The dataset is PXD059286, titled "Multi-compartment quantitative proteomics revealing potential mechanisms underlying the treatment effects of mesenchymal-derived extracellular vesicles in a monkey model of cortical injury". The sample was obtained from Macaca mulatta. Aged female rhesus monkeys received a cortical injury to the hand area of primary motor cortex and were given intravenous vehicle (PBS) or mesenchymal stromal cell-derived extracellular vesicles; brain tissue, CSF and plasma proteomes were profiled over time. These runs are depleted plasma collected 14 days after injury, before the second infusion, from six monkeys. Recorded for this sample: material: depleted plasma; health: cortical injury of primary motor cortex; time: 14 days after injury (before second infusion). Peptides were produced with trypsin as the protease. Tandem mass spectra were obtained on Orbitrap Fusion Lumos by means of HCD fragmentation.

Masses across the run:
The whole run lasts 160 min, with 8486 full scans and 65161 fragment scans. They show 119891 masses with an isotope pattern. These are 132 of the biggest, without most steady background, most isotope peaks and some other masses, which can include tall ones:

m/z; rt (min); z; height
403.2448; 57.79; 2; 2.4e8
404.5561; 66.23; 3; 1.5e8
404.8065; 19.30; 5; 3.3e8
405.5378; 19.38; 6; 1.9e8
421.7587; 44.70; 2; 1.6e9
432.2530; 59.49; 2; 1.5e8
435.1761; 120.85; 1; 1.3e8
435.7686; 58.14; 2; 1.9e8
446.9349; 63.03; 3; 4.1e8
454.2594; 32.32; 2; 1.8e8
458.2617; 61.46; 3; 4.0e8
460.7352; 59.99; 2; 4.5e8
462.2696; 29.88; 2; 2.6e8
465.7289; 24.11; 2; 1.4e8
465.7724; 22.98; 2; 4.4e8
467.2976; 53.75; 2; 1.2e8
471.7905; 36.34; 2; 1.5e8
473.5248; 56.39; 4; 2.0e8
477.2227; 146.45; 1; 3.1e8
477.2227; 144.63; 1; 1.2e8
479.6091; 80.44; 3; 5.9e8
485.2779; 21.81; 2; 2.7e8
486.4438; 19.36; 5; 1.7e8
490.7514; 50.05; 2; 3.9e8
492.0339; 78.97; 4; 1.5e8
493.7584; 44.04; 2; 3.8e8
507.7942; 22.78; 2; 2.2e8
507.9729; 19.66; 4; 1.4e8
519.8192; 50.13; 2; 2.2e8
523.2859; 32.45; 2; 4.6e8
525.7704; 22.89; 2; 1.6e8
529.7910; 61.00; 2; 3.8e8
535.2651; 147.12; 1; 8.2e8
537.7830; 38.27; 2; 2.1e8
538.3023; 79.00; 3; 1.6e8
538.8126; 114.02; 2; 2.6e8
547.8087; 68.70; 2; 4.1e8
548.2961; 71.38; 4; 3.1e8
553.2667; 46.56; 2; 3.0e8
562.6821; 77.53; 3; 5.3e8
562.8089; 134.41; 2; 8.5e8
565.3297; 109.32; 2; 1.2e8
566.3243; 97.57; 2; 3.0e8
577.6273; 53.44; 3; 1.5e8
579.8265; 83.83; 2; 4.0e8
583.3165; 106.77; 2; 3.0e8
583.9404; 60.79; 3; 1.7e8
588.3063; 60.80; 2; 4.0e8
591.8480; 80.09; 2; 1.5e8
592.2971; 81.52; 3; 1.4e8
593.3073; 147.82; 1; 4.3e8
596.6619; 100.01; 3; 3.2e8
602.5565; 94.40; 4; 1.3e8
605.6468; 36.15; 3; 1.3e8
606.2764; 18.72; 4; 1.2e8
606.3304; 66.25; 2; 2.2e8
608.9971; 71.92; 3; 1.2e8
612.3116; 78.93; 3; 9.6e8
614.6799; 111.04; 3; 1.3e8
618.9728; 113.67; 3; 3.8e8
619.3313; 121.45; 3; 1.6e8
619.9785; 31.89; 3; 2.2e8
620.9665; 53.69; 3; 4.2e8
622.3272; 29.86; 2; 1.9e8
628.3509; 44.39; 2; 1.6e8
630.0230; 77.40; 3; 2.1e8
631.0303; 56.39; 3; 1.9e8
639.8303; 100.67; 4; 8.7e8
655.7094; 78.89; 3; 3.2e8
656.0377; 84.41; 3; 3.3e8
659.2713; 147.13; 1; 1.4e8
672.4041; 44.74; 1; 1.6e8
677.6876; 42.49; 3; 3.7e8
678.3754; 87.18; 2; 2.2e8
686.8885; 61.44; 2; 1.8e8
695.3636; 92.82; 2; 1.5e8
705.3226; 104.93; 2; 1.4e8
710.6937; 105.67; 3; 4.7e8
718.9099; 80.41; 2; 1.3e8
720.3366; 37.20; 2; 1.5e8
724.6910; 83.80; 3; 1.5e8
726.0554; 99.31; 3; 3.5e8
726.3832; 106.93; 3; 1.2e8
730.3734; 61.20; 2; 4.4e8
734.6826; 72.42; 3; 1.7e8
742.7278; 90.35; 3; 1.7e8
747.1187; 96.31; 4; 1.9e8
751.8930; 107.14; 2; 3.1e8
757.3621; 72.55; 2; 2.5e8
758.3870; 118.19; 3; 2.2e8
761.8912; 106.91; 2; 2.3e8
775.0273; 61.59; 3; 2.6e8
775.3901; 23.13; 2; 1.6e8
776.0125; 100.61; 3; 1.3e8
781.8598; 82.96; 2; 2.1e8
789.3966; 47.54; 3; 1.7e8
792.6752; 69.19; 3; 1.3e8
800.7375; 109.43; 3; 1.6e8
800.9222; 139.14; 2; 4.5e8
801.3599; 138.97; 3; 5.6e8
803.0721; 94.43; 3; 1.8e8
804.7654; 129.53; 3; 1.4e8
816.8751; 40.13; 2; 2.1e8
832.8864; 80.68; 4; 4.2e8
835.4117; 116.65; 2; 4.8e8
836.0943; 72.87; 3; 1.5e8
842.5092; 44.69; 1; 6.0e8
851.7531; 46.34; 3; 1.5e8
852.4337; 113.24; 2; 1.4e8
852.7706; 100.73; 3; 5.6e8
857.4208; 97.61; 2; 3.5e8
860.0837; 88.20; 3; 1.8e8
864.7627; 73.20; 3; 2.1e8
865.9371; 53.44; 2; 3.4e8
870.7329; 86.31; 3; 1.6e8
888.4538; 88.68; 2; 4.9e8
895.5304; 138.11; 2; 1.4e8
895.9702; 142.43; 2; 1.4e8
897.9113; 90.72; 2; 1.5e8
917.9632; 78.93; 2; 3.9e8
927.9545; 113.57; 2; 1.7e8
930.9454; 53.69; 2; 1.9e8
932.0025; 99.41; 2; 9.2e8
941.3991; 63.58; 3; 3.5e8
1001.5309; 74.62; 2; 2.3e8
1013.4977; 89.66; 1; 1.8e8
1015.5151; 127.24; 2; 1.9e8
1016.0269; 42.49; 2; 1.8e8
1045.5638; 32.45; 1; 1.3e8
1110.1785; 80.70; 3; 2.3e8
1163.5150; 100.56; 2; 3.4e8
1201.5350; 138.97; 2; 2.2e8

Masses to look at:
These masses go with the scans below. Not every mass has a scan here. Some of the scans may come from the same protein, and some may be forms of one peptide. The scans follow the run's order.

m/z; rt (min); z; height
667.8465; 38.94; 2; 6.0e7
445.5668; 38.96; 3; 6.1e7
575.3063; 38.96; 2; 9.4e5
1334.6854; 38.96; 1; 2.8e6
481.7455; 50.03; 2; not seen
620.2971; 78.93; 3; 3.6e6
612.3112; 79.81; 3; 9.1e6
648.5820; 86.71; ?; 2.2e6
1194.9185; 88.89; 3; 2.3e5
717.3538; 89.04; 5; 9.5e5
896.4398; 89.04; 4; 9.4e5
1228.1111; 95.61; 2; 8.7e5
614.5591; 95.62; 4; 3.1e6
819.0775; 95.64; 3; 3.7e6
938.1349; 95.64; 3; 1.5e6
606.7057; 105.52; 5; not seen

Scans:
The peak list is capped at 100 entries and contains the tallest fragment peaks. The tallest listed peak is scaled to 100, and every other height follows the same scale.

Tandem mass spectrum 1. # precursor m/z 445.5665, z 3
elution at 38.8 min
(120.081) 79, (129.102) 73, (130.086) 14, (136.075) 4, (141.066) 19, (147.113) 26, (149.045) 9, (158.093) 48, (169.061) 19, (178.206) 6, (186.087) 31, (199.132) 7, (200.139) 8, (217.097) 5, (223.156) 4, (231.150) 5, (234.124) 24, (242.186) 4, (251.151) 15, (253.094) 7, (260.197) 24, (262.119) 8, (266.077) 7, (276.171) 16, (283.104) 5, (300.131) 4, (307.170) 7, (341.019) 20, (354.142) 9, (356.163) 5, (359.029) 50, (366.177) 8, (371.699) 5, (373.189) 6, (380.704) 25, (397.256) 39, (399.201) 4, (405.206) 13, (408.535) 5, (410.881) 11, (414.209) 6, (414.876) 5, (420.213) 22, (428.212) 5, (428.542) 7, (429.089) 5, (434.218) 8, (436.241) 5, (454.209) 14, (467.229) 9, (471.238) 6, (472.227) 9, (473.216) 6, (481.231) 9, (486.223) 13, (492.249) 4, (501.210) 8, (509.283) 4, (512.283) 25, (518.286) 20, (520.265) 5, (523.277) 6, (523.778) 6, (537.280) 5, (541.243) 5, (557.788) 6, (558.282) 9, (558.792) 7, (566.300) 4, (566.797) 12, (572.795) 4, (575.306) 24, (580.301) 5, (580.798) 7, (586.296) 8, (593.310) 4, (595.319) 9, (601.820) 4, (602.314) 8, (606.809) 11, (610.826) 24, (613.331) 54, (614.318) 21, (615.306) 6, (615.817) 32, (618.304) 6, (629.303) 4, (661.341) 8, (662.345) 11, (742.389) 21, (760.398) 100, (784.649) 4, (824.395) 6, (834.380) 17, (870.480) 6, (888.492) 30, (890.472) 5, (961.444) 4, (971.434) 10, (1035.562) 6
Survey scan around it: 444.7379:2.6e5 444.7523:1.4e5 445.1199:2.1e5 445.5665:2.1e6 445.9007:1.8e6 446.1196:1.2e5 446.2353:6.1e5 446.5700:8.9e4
Possible peptides: {"NANFKFTDHLK": 0.99}
From: Haptoglobin (HP, H9Z8D4)
Marked peaks:
F immonium	120.081
y1-H2O	129.102
y1-NH3	130.086
y1	147.113
a2	158.093
b2-NH3	169.061
b2	186.087
y3++	199.132
internal HL-CO	223.156
internal NF-CO	234.124
y2-H2O	242.186
internal HL	251.151
internal DH	253.094
y2	260.197
internal NF	262.119
internal FK	276.171
b3-NH3	283.104
b3	300.131
y5++	307.170
internal TDH	354.142
internal DHL	366.177
y6-H2O++	371.699
y6++	380.704
y3	397.256
y7-NH3++	436.241
internal TDHL	467.229
internal KFTD	492.249
internal FTDH	501.210
y8-H2O++	509.283
y4	512.283
y8++	518.286
internal NFKF	537.280
y9-H2O++	566.300
y9-NH3++	566.797
y9++	575.306
y5-H2O	595.319
y10-H2O++	601.820
y10-NH3++	602.314
y10++	610.826
y5	613.331
y6-H2O	742.389
y6	760.398
y7-H2O	870.480
y7	888.492
y8	1035.562

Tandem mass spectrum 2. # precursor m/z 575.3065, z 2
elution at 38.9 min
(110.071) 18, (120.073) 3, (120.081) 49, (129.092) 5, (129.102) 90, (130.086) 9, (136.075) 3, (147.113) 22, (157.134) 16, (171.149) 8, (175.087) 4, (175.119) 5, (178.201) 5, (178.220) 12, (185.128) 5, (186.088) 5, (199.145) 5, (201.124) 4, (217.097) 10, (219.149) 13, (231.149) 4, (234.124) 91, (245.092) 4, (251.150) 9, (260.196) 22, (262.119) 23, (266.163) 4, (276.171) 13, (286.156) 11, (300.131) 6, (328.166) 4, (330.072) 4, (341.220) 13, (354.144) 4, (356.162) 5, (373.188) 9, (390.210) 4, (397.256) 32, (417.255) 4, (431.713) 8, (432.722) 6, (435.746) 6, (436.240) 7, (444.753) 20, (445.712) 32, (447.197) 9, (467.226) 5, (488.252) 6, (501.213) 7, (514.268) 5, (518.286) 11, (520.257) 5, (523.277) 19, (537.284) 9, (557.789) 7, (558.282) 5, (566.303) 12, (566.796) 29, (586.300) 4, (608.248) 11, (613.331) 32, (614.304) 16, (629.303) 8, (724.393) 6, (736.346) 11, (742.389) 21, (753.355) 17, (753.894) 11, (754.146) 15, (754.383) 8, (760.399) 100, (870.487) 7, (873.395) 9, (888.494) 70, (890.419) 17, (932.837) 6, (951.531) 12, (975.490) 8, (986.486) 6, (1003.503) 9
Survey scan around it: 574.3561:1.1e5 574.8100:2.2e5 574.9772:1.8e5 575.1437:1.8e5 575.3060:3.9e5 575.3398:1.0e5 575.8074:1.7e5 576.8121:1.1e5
Compared with scan 1, the neutral mass is about 185.08 Da lighter. The two peak together, so the shorter may have broken off the longer in the ion source. Shared peaks include scan 1's y1, y2, y3, y5, y6, y7 and y8++.
Possible peptides: {"NFKFTDHLK": 0.99}
From: Haptoglobin (HP, H9Z8D4)
Marked peaks:
H immonium	110.071
F immonium	120.081
y1-H2O	129.102
y1-NH3	130.086
y1	147.113
a2	234.124
b2-NH3	245.092
internal HL	251.150
y2	260.196
b2	262.119
internal FK	276.171
internal TDH	354.144
b3-NH3	373.188
b3	390.210
y3	397.256
y7-H2O++	435.746
y7-NH3++	436.240
y7++	444.753
b7++	445.712
internal TDHL	467.226
internal FTDH	501.213
y8++	518.286
b4-NH3	520.257
b4	537.284
precursor-H2O++	566.303
precursor-NH3++	566.796
y5	613.331
y6-H2O	742.389
b6	753.355
y6	760.399
y7-H2O	870.487
b7-NH3	873.395
y7	888.494
b7	890.419
b8	1003.503

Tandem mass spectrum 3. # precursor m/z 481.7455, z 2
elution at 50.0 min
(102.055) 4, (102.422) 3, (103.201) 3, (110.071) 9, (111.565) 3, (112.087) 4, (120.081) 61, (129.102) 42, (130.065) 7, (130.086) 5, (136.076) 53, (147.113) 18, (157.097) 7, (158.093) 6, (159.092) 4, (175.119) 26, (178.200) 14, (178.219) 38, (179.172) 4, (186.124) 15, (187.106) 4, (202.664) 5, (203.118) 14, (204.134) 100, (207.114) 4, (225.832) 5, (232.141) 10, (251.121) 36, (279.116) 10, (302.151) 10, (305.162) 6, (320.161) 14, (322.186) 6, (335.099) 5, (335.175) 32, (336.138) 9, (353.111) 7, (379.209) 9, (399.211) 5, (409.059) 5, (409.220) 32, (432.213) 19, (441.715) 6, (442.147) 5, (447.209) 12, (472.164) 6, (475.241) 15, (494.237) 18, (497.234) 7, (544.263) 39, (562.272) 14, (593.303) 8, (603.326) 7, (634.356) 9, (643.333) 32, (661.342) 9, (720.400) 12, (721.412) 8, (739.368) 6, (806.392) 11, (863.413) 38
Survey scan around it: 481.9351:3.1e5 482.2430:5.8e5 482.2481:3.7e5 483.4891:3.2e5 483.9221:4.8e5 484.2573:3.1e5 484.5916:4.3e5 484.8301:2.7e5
Possible peptides: {"VGYVS(-h2o)GWGR": 0.90}
From: Haptoglobin (HP, H9Z8D4)
Marked peaks:
R-NH3 immonium	112.087
a2	129.102
Y immonium	136.076
b2	157.097
y1-NH3	158.093
W immonium	159.092
y1	175.119
y2	232.141
b3-H2O	302.151
b3	320.161
y8++	432.213
y4	475.241
y5	544.263
y6	643.333
y7	806.392
y8	863.413

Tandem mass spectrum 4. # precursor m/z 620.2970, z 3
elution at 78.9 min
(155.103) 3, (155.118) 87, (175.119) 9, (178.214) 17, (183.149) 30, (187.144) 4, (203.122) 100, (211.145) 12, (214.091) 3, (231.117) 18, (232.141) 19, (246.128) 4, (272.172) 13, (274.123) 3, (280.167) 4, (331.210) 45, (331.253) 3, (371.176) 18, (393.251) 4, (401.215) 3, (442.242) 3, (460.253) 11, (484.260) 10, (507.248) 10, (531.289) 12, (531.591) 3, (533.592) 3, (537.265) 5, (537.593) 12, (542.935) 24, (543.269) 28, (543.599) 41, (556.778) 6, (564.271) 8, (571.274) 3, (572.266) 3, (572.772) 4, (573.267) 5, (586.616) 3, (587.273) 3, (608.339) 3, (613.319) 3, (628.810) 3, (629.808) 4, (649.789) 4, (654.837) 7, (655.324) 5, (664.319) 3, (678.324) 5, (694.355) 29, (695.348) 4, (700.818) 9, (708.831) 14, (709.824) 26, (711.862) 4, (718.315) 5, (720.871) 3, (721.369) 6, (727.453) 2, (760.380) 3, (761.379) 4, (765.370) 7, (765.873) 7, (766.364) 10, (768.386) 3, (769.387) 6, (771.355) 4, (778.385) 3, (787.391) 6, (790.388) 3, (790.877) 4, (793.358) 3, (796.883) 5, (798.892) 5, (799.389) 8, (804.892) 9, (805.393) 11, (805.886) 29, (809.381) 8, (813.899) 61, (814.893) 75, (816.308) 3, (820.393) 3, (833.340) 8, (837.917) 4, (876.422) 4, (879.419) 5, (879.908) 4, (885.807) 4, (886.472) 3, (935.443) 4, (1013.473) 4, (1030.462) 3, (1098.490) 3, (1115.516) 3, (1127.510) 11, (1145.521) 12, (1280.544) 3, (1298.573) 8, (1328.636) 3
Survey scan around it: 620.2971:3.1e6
Possible peptides: {"VMPIC(cam)LPSKDYAEVGR and an aluminium ion in place of three protons (+23.958 Da), position not fixed by the fragments": 0.90}
From: Haptoglobin (HP, H9Z8D4)
Marked peaks:
y1	175.119
internal PI-CO	183.149
a2	203.122
internal PI	211.145
b2	231.117
y2	232.141
internal IC(cam)-CO	246.128
internal IC(cam)	274.123
y3	331.210
internal PIC(cam)	371.176
y4-H2O	442.242
y4	460.253
internal PIC(cam)L	484.260
y5	531.289
y14+++	543.599
y10++	573.267
y15+++	587.273
y11++	629.808
y6	694.355
y12-H2O++	700.818
y12++	709.824
y13++	766.364
y14-H2O++	805.886
y14++	814.893
y7-NH3	816.308
y7	833.340
y9-H2O	1030.462
y10-H2O	1127.510
y10	1145.521

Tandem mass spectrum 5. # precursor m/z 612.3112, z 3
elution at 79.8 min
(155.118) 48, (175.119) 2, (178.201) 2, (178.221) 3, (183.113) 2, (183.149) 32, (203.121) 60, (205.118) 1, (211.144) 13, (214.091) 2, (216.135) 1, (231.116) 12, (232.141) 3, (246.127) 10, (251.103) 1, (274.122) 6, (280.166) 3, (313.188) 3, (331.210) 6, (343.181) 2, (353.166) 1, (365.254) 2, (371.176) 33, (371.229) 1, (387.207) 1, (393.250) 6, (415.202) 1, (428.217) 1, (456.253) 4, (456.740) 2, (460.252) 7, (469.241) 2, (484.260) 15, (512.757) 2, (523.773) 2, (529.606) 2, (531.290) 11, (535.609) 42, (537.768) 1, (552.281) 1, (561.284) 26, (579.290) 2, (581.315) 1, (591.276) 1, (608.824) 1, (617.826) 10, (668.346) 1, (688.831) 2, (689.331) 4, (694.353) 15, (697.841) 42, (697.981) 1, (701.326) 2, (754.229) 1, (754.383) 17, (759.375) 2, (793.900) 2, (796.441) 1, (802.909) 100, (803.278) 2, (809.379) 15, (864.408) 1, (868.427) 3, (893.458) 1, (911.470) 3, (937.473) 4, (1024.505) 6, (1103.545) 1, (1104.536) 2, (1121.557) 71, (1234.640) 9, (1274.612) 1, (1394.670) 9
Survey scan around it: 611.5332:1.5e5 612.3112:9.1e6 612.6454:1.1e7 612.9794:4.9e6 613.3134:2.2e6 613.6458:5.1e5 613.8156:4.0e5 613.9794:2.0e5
Relative to scan 4, the neutral mass is about 23.96 Da lighter. Shared peaks include that scan's b2, y1, y2, y3, y4, y5 and y6. Shifted by that mass, divided by the ion's charge: scan 4's y7 to 809.379, y10 to 1121.557, y10++ to 561.284, y11++ to 617.826, y12++ to 697.841.
Possible peptides: {"VMPIC(cam)LPSKDYAEVGR": 0.99}
From: Haptoglobin (HP, H9Z8D4)
Marked peaks:
y1	175.119
internal PI-CO	183.149
a2	203.121
internal PI	211.144
internal SK	216.135
b2	231.116
y2	232.141
internal IC(cam)-CO	246.127
internal IC(cam)	274.122
internal PSK	313.188
y3	331.210
internal PIC(cam)	371.176
internal IC(cam)L	387.207
internal PSKD	428.217
y4	460.252
y8++	469.241
internal PIC(cam)L	484.260
y9++	512.757
y5	531.290
y14+++	535.609
y10-H2O++	552.281
y10++	561.284
y15+++	579.290
internal PIC(cam)LP	581.315
internal PSKDY	591.276
y11-H2O++	608.824
y11++	617.826
internal PIC(cam)LPS	668.346
y12-H2O++	688.831
y12-NH3++	689.331
y6	694.353
y12++	697.841
y13++	754.383
y14-H2O++	793.900
y14++	802.909
y7	809.379
y15++	868.427
y8	937.473
y9	1024.505
y10-H2O	1103.545
y10-NH3	1104.536
y10	1121.557
y11	1234.640
y12	1394.670

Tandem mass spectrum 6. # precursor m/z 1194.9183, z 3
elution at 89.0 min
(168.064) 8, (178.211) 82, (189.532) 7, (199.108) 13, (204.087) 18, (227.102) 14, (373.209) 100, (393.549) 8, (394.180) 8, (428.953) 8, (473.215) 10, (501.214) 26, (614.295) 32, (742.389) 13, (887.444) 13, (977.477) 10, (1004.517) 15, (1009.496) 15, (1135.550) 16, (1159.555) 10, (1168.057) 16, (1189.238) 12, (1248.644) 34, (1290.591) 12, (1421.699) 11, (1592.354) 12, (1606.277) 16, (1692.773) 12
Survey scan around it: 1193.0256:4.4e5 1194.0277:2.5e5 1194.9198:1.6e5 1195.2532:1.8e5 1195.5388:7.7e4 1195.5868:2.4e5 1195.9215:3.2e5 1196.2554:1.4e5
Possible peptides: {"FTDHLKYVMLPVADQYNC(cam)IKHYEGSTVPEK": 0.90}
From: Haptoglobin (HP, H9Z8D4)
Marked peaks:
internal PE-CO	199.108
internal PE	227.102
y3	373.209
internal YVM	394.180
a4	473.215
b4	501.214
b5	614.295
b6	742.389
b7-H2O	887.444
b8	1004.517
y9	1009.496
b9	1135.550
y20-NH3++	1159.555
y20++	1168.057
precursor-NH3+++	1189.238
b10	1248.644

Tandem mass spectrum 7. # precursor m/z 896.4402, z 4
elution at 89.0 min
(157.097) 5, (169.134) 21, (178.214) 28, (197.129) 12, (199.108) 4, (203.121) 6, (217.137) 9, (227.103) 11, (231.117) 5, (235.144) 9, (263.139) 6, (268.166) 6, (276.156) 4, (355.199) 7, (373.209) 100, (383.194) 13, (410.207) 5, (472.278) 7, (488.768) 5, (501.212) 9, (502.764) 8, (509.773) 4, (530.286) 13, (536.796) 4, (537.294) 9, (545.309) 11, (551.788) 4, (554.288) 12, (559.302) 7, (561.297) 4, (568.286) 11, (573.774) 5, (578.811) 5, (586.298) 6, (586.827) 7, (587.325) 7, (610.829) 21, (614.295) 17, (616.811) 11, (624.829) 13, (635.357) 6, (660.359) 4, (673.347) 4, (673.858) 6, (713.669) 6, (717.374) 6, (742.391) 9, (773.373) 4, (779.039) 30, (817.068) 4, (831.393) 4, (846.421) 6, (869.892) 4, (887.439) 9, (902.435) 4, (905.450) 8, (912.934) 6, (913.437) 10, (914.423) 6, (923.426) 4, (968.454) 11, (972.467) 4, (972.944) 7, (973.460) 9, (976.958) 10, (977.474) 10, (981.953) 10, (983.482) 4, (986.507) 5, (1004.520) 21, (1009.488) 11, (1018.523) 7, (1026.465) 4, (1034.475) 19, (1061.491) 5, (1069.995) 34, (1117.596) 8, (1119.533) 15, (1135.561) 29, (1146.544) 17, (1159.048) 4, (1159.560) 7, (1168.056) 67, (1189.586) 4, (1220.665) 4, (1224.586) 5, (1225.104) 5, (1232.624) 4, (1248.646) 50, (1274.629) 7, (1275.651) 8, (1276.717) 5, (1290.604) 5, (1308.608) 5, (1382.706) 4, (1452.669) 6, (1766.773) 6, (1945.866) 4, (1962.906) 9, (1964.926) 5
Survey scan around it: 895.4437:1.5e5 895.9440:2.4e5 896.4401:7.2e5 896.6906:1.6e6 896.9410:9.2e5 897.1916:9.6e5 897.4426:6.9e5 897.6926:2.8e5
The same neutral mass as scan 6, at another charge and at about the same time. Recurring here: scan 6's b5, b6, b8, b9, b10, y3, y9 and y20++.
Possible peptides: {"FTDHLKYVMLPVADQYNC(cam)IKHYEGSTVPEK": 0.99}
From: Haptoglobin (HP, H9Z8D4)
Marked peaks:
internal PV-CO	169.134
internal PV	197.129
internal PE-CO	199.108
internal PE	227.103
b2-H2O	231.117
internal YV-CO	235.144
internal YV	263.139
internal PVA	268.166
y2	276.156
y3-H2O	355.199
y3	373.209
internal PVAD	383.194
y4	472.278
b4	501.212
b8++	502.764
b9++	568.286
y10++	573.774
a5	586.298
b5	614.295
b10++	624.829
y6	660.359
b11++	673.347
y18+++	713.669
y7	717.374
b6	742.391
y20+++	779.039
y14++	831.393
y8	846.421
b7-H2O	887.439
b7	905.450
y15++	912.934
y15++ isotope	913.437
y16-NH3++	968.454
y16++	976.958
b8-H2O	986.507
b8	1004.520
y9	1009.488
y17++	1034.475
y18-NH3++	1061.491
y18++	1069.995
y19++	1119.533
b9	1135.561
y10	1146.544
y20-H2O++	1159.048
y20-NH3++	1159.560
y20++	1168.056
y21++	1224.586
b10	1248.646
y11	1274.629

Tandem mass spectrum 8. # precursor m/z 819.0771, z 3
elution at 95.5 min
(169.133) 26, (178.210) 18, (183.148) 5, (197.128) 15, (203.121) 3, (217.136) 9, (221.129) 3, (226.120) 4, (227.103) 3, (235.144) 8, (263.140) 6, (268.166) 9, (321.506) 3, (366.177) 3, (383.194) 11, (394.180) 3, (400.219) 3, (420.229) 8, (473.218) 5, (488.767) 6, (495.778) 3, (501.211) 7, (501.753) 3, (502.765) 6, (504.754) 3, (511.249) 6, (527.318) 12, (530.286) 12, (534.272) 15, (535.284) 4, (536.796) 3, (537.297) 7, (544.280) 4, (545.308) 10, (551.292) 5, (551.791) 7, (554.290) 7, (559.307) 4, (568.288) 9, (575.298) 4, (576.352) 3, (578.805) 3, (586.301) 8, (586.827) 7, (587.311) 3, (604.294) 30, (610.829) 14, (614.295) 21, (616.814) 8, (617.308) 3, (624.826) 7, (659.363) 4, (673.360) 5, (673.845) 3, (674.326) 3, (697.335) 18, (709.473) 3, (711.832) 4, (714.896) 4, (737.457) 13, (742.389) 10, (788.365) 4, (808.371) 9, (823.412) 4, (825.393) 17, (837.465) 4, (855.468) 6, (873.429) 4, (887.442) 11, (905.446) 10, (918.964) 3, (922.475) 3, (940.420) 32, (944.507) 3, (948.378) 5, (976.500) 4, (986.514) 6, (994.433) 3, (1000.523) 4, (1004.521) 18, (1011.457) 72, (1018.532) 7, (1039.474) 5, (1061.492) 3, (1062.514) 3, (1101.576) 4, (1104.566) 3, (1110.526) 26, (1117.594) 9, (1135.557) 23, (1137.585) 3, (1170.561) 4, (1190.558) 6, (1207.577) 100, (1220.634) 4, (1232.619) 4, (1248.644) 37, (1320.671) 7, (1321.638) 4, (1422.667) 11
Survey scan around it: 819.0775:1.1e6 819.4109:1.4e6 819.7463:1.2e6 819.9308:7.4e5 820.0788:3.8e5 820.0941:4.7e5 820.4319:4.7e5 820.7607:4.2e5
Relative to scan 7, the neutral mass is about 1127.52 Da lighter. The peaks in common include that scan's b7, b8, b8++, b9, b9++, b10, b10++ and b11++. Moved by the same mass, divided by the ion's charge: scan 7's y20++ to 604.294 (y10++ here).
Possible peptides: {"FTDHLKYVMLPVADQYNC(cam)IK": 0.99}
From: Haptoglobin (HP, H9Z8D4)
Marked peaks:
internal PV-CO	169.133
internal PV	197.128
a2	221.129
internal YV-CO	235.144
internal YV	263.140
internal PVA	268.166
internal DHL	366.177
internal PVAD	383.194
internal YVM	394.180
y3	420.229
a4	473.218
b4	501.211
b8++	502.765
internal PVADQ	511.249
y4	534.272
b9++	568.288
a5	586.301
y10++	604.294
b5	614.295
b10++	624.826
b11++	673.360
y5	697.335
b6	742.389
y6-NH3	808.371
y6	825.393
b7-H2O	887.442
b7	905.446
y7	940.420
b8-H2O	986.514
y8-NH3	994.433
b8	1004.521
y8	1011.457
y9	1110.526
b9	1135.557
y10-NH3	1190.558
y10	1207.577
b10	1248.644
y11	1320.671

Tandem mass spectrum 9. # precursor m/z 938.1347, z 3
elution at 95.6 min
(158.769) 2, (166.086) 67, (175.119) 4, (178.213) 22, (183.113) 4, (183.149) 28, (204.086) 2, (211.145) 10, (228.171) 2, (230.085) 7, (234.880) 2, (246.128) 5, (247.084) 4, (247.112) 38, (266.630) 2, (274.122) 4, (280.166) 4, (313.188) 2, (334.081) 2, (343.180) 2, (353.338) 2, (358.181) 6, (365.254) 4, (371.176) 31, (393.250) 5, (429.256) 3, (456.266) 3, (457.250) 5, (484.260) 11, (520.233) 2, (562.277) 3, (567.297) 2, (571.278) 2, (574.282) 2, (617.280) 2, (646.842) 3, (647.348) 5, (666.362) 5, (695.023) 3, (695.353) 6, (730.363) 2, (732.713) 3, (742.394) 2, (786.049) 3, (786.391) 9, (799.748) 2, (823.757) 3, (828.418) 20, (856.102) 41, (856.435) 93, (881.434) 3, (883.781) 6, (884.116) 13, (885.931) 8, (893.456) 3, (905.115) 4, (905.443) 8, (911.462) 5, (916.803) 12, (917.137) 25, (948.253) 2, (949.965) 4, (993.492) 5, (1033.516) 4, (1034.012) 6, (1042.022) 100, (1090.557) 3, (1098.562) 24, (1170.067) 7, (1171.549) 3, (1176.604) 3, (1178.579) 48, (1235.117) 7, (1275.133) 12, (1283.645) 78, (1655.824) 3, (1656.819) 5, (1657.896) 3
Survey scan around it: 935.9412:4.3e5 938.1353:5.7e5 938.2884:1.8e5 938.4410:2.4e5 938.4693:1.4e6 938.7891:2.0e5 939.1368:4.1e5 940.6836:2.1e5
Possible peptides: {"VM(ox)PIC(cam)LPSKDYAEVGRVGYVSGWGR": 0.99}
From: Haptoglobin (HP, H9Z8D4)
Marked peaks:
y1	175.119
b2-CH4SO	183.113
internal PI-CO	183.149
internal PI	211.145
internal IC(cam)-CO	246.128
b2	247.112
internal IC(cam)	274.122
b3-CH4SO	280.166
internal PSK	313.188
internal M(ox)PI	358.181
internal PIC(cam)	371.176
b4-CH4SO	393.250
a4	429.256
b4	457.250
internal PIC(cam)L	484.260
y5	562.277
b5	617.280
y12++	646.842
y12++ isotope	647.348
b6-CH4SO	666.362
b6	730.363
y15++	828.418
y23+++	856.102
y23+++ isotope	856.435
y8	881.434
y16++	885.931
y24+++	905.115
y24+++ isotope	905.443
precursor-CH4SO+++	916.803
precursor-CH4SO+++ isotope	917.137
y18++	993.492
y19-NH3++	1033.516
y19-NH3++ isotope	1034.012
y19++	1042.022
y20++	1098.562
y21-NH3++	1170.067
y11-NH3	1176.604
y21++	1178.579
y22++	1235.117
y23-NH3++	1275.133
y23++	1283.645
y15	1655.824
y15 isotope	1656.819

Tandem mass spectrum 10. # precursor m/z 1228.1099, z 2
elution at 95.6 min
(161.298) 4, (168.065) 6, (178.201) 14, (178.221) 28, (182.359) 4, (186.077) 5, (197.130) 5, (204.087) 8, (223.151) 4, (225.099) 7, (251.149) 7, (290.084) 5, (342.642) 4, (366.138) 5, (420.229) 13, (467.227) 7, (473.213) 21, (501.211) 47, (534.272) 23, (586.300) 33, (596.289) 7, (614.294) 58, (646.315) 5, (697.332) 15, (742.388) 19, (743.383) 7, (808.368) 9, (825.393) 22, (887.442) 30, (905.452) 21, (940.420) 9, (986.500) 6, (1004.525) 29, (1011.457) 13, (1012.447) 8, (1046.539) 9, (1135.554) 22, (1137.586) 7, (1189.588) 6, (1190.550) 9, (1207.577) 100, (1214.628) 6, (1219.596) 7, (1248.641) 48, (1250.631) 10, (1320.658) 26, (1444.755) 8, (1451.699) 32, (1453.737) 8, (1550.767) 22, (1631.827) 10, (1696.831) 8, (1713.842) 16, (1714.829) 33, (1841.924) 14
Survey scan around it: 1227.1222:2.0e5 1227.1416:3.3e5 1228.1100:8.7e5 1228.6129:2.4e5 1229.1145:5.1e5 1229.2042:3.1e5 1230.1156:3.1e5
Same neutral mass as scan 8, at another charge and at about the same time. Shared peaks include that scan's y3, y4, y5, y6, y7, y8, y10 and y11.
Possible peptides: {"FTDHLKYVMLPVADQYNC(cam)IK": 0.99}
From: Haptoglobin (HP, H9Z8D4)
Marked peaks:
internal PV	197.130
internal HL	251.149
y3	420.229
internal TDHL	467.227
a4	473.213
b4	501.211
y4	534.272
a5	586.300
b5-H2O	596.289
b5	614.294
y5	697.332
b6	742.388
y6-NH3	808.368
y6	825.393
b7-H2O	887.442
b7	905.452
y7	940.420
b8-H2O	986.500
b8	1004.525
y8	1011.457
y17++	1046.539
b9	1135.554
y10-NH3	1190.550
y10	1207.577
precursor-NH3++	1219.596
b10	1248.641
y11	1320.658
b12	1444.755
y12	1451.699
y13	1550.767
y14-NH3	1696.831
y14	1713.842
y15	1841.924

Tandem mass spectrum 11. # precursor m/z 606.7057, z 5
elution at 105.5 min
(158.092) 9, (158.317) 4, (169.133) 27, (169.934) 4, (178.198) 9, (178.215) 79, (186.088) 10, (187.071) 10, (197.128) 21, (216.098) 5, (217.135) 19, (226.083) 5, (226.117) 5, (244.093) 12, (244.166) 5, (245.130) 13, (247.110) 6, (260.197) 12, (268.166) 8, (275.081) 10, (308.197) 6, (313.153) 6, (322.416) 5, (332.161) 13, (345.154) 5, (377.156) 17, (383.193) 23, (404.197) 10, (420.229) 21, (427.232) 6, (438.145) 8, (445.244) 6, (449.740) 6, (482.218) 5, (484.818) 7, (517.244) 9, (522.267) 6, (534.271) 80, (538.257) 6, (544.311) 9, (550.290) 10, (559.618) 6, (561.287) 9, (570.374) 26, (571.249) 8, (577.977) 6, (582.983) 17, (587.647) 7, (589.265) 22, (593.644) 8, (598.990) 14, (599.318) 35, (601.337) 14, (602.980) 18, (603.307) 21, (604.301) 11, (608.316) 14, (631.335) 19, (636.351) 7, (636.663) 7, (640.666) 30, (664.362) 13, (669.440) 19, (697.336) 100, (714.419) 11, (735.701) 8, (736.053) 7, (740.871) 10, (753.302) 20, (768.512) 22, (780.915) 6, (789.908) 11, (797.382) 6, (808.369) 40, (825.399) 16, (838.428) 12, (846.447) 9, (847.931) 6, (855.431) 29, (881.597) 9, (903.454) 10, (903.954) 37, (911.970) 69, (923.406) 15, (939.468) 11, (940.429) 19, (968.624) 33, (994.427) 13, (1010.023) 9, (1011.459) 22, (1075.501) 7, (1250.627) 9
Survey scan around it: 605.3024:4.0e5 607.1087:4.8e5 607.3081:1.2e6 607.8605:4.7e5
Relative to scan 8, this peptide measures about 574.28 Da heavier. Shared peaks include scan 8's y3, y4, y5, y6, y7, y8 and y10++. Moved by the same mass, divided by the ion's charge: scan 8's b4 to 1075.501 (b9 here), b8++ to 789.908 (b13++ here), b9++ to 855.431 (b14++ here), b10++ to 911.970 (b15++ here).
Possible peptides: {"NANFKFTDHLKYVMLPVADQYNC(cam)IK": 0.99}
From: Haptoglobin (HP, H9Z8D4)
Marked peaks:
a2	158.092
internal PV-CO	169.133
b2	186.088
internal AD	187.071
internal PV	197.128
internal DQ-CO	216.098
internal DQ	244.093
y2	260.197
internal PVA	268.166
internal NC(cam)	275.081
internal PVAD	383.193
y3	420.229
internal YNC(cam)	438.145
y4-NH3	517.244
y4	534.271
b9++	538.257
precursor-NH3^5	603.307
y10++	604.301
b15+++	608.316
b16+++	640.666
y5	697.336
b13++	789.908
y6-NH3	808.369
y6	825.399
b14++	855.431
b15-NH3++	903.454
b15++	911.970
y7-NH3	923.406
y7	940.429
y8-NH3	994.427
b17++	1010.023
y8	1011.459
b9	1075.501

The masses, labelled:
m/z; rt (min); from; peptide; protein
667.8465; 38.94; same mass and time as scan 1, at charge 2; NANFKFTDHLK; Haptoglobin (H9Z8D4)
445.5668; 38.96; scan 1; NANFKFTDHLK; Haptoglobin (H9Z8D4)
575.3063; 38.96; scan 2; NFKFTDHLK; Haptoglobin (H9Z8D4)
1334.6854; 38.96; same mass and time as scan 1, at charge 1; NANFKFTDHLK; Haptoglobin (H9Z8D4)
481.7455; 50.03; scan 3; VGYVS(-h2o)GWGR; Haptoglobin (H9Z8D4)
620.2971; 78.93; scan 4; VMPIC(cam)LPSKDYAEVGR with an aluminium ion in place of three protons (+23.958 Da); the site is not settled; Haptoglobin (H9Z8D4)
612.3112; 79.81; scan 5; VMPIC(cam)LPSKDYAEVGR; Haptoglobin (H9Z8D4)
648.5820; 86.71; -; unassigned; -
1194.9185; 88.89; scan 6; FTDHLKYVMLPVADQYNC(cam)IKHYEGSTVPEK; Haptoglobin (H9Z8D4)
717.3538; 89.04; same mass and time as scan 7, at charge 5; FTDHLKYVMLPVADQYNC(cam)IKHYEGSTVPEK; Haptoglobin (H9Z8D4)
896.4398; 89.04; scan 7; FTDHLKYVMLPVADQYNC(cam)IKHYEGSTVPEK; Haptoglobin (H9Z8D4)
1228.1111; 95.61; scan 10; FTDHLKYVMLPVADQYNC(cam)IK; Haptoglobin (H9Z8D4)
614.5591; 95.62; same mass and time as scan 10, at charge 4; FTDHLKYVMLPVADQYNC(cam)IK; Haptoglobin (H9Z8D4)
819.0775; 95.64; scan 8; FTDHLKYVMLPVADQYNC(cam)IK; Haptoglobin (H9Z8D4)
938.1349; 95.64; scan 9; VM(ox)PIC(cam)LPSKDYAEVGRVGYVSGWGR; Haptoglobin (H9Z8D4)
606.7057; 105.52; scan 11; NANFKFTDHLKYVMLPVADQYNC(cam)IK; Haptoglobin (H9Z8D4)

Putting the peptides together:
- Scans 1, 2, 3, 4, 5, 6, 7, 8, 9, 10 and 11: 8 peptides of Haptoglobin (HP, H9Z8D4). These scans cover residues 203-262 of its 347 residues.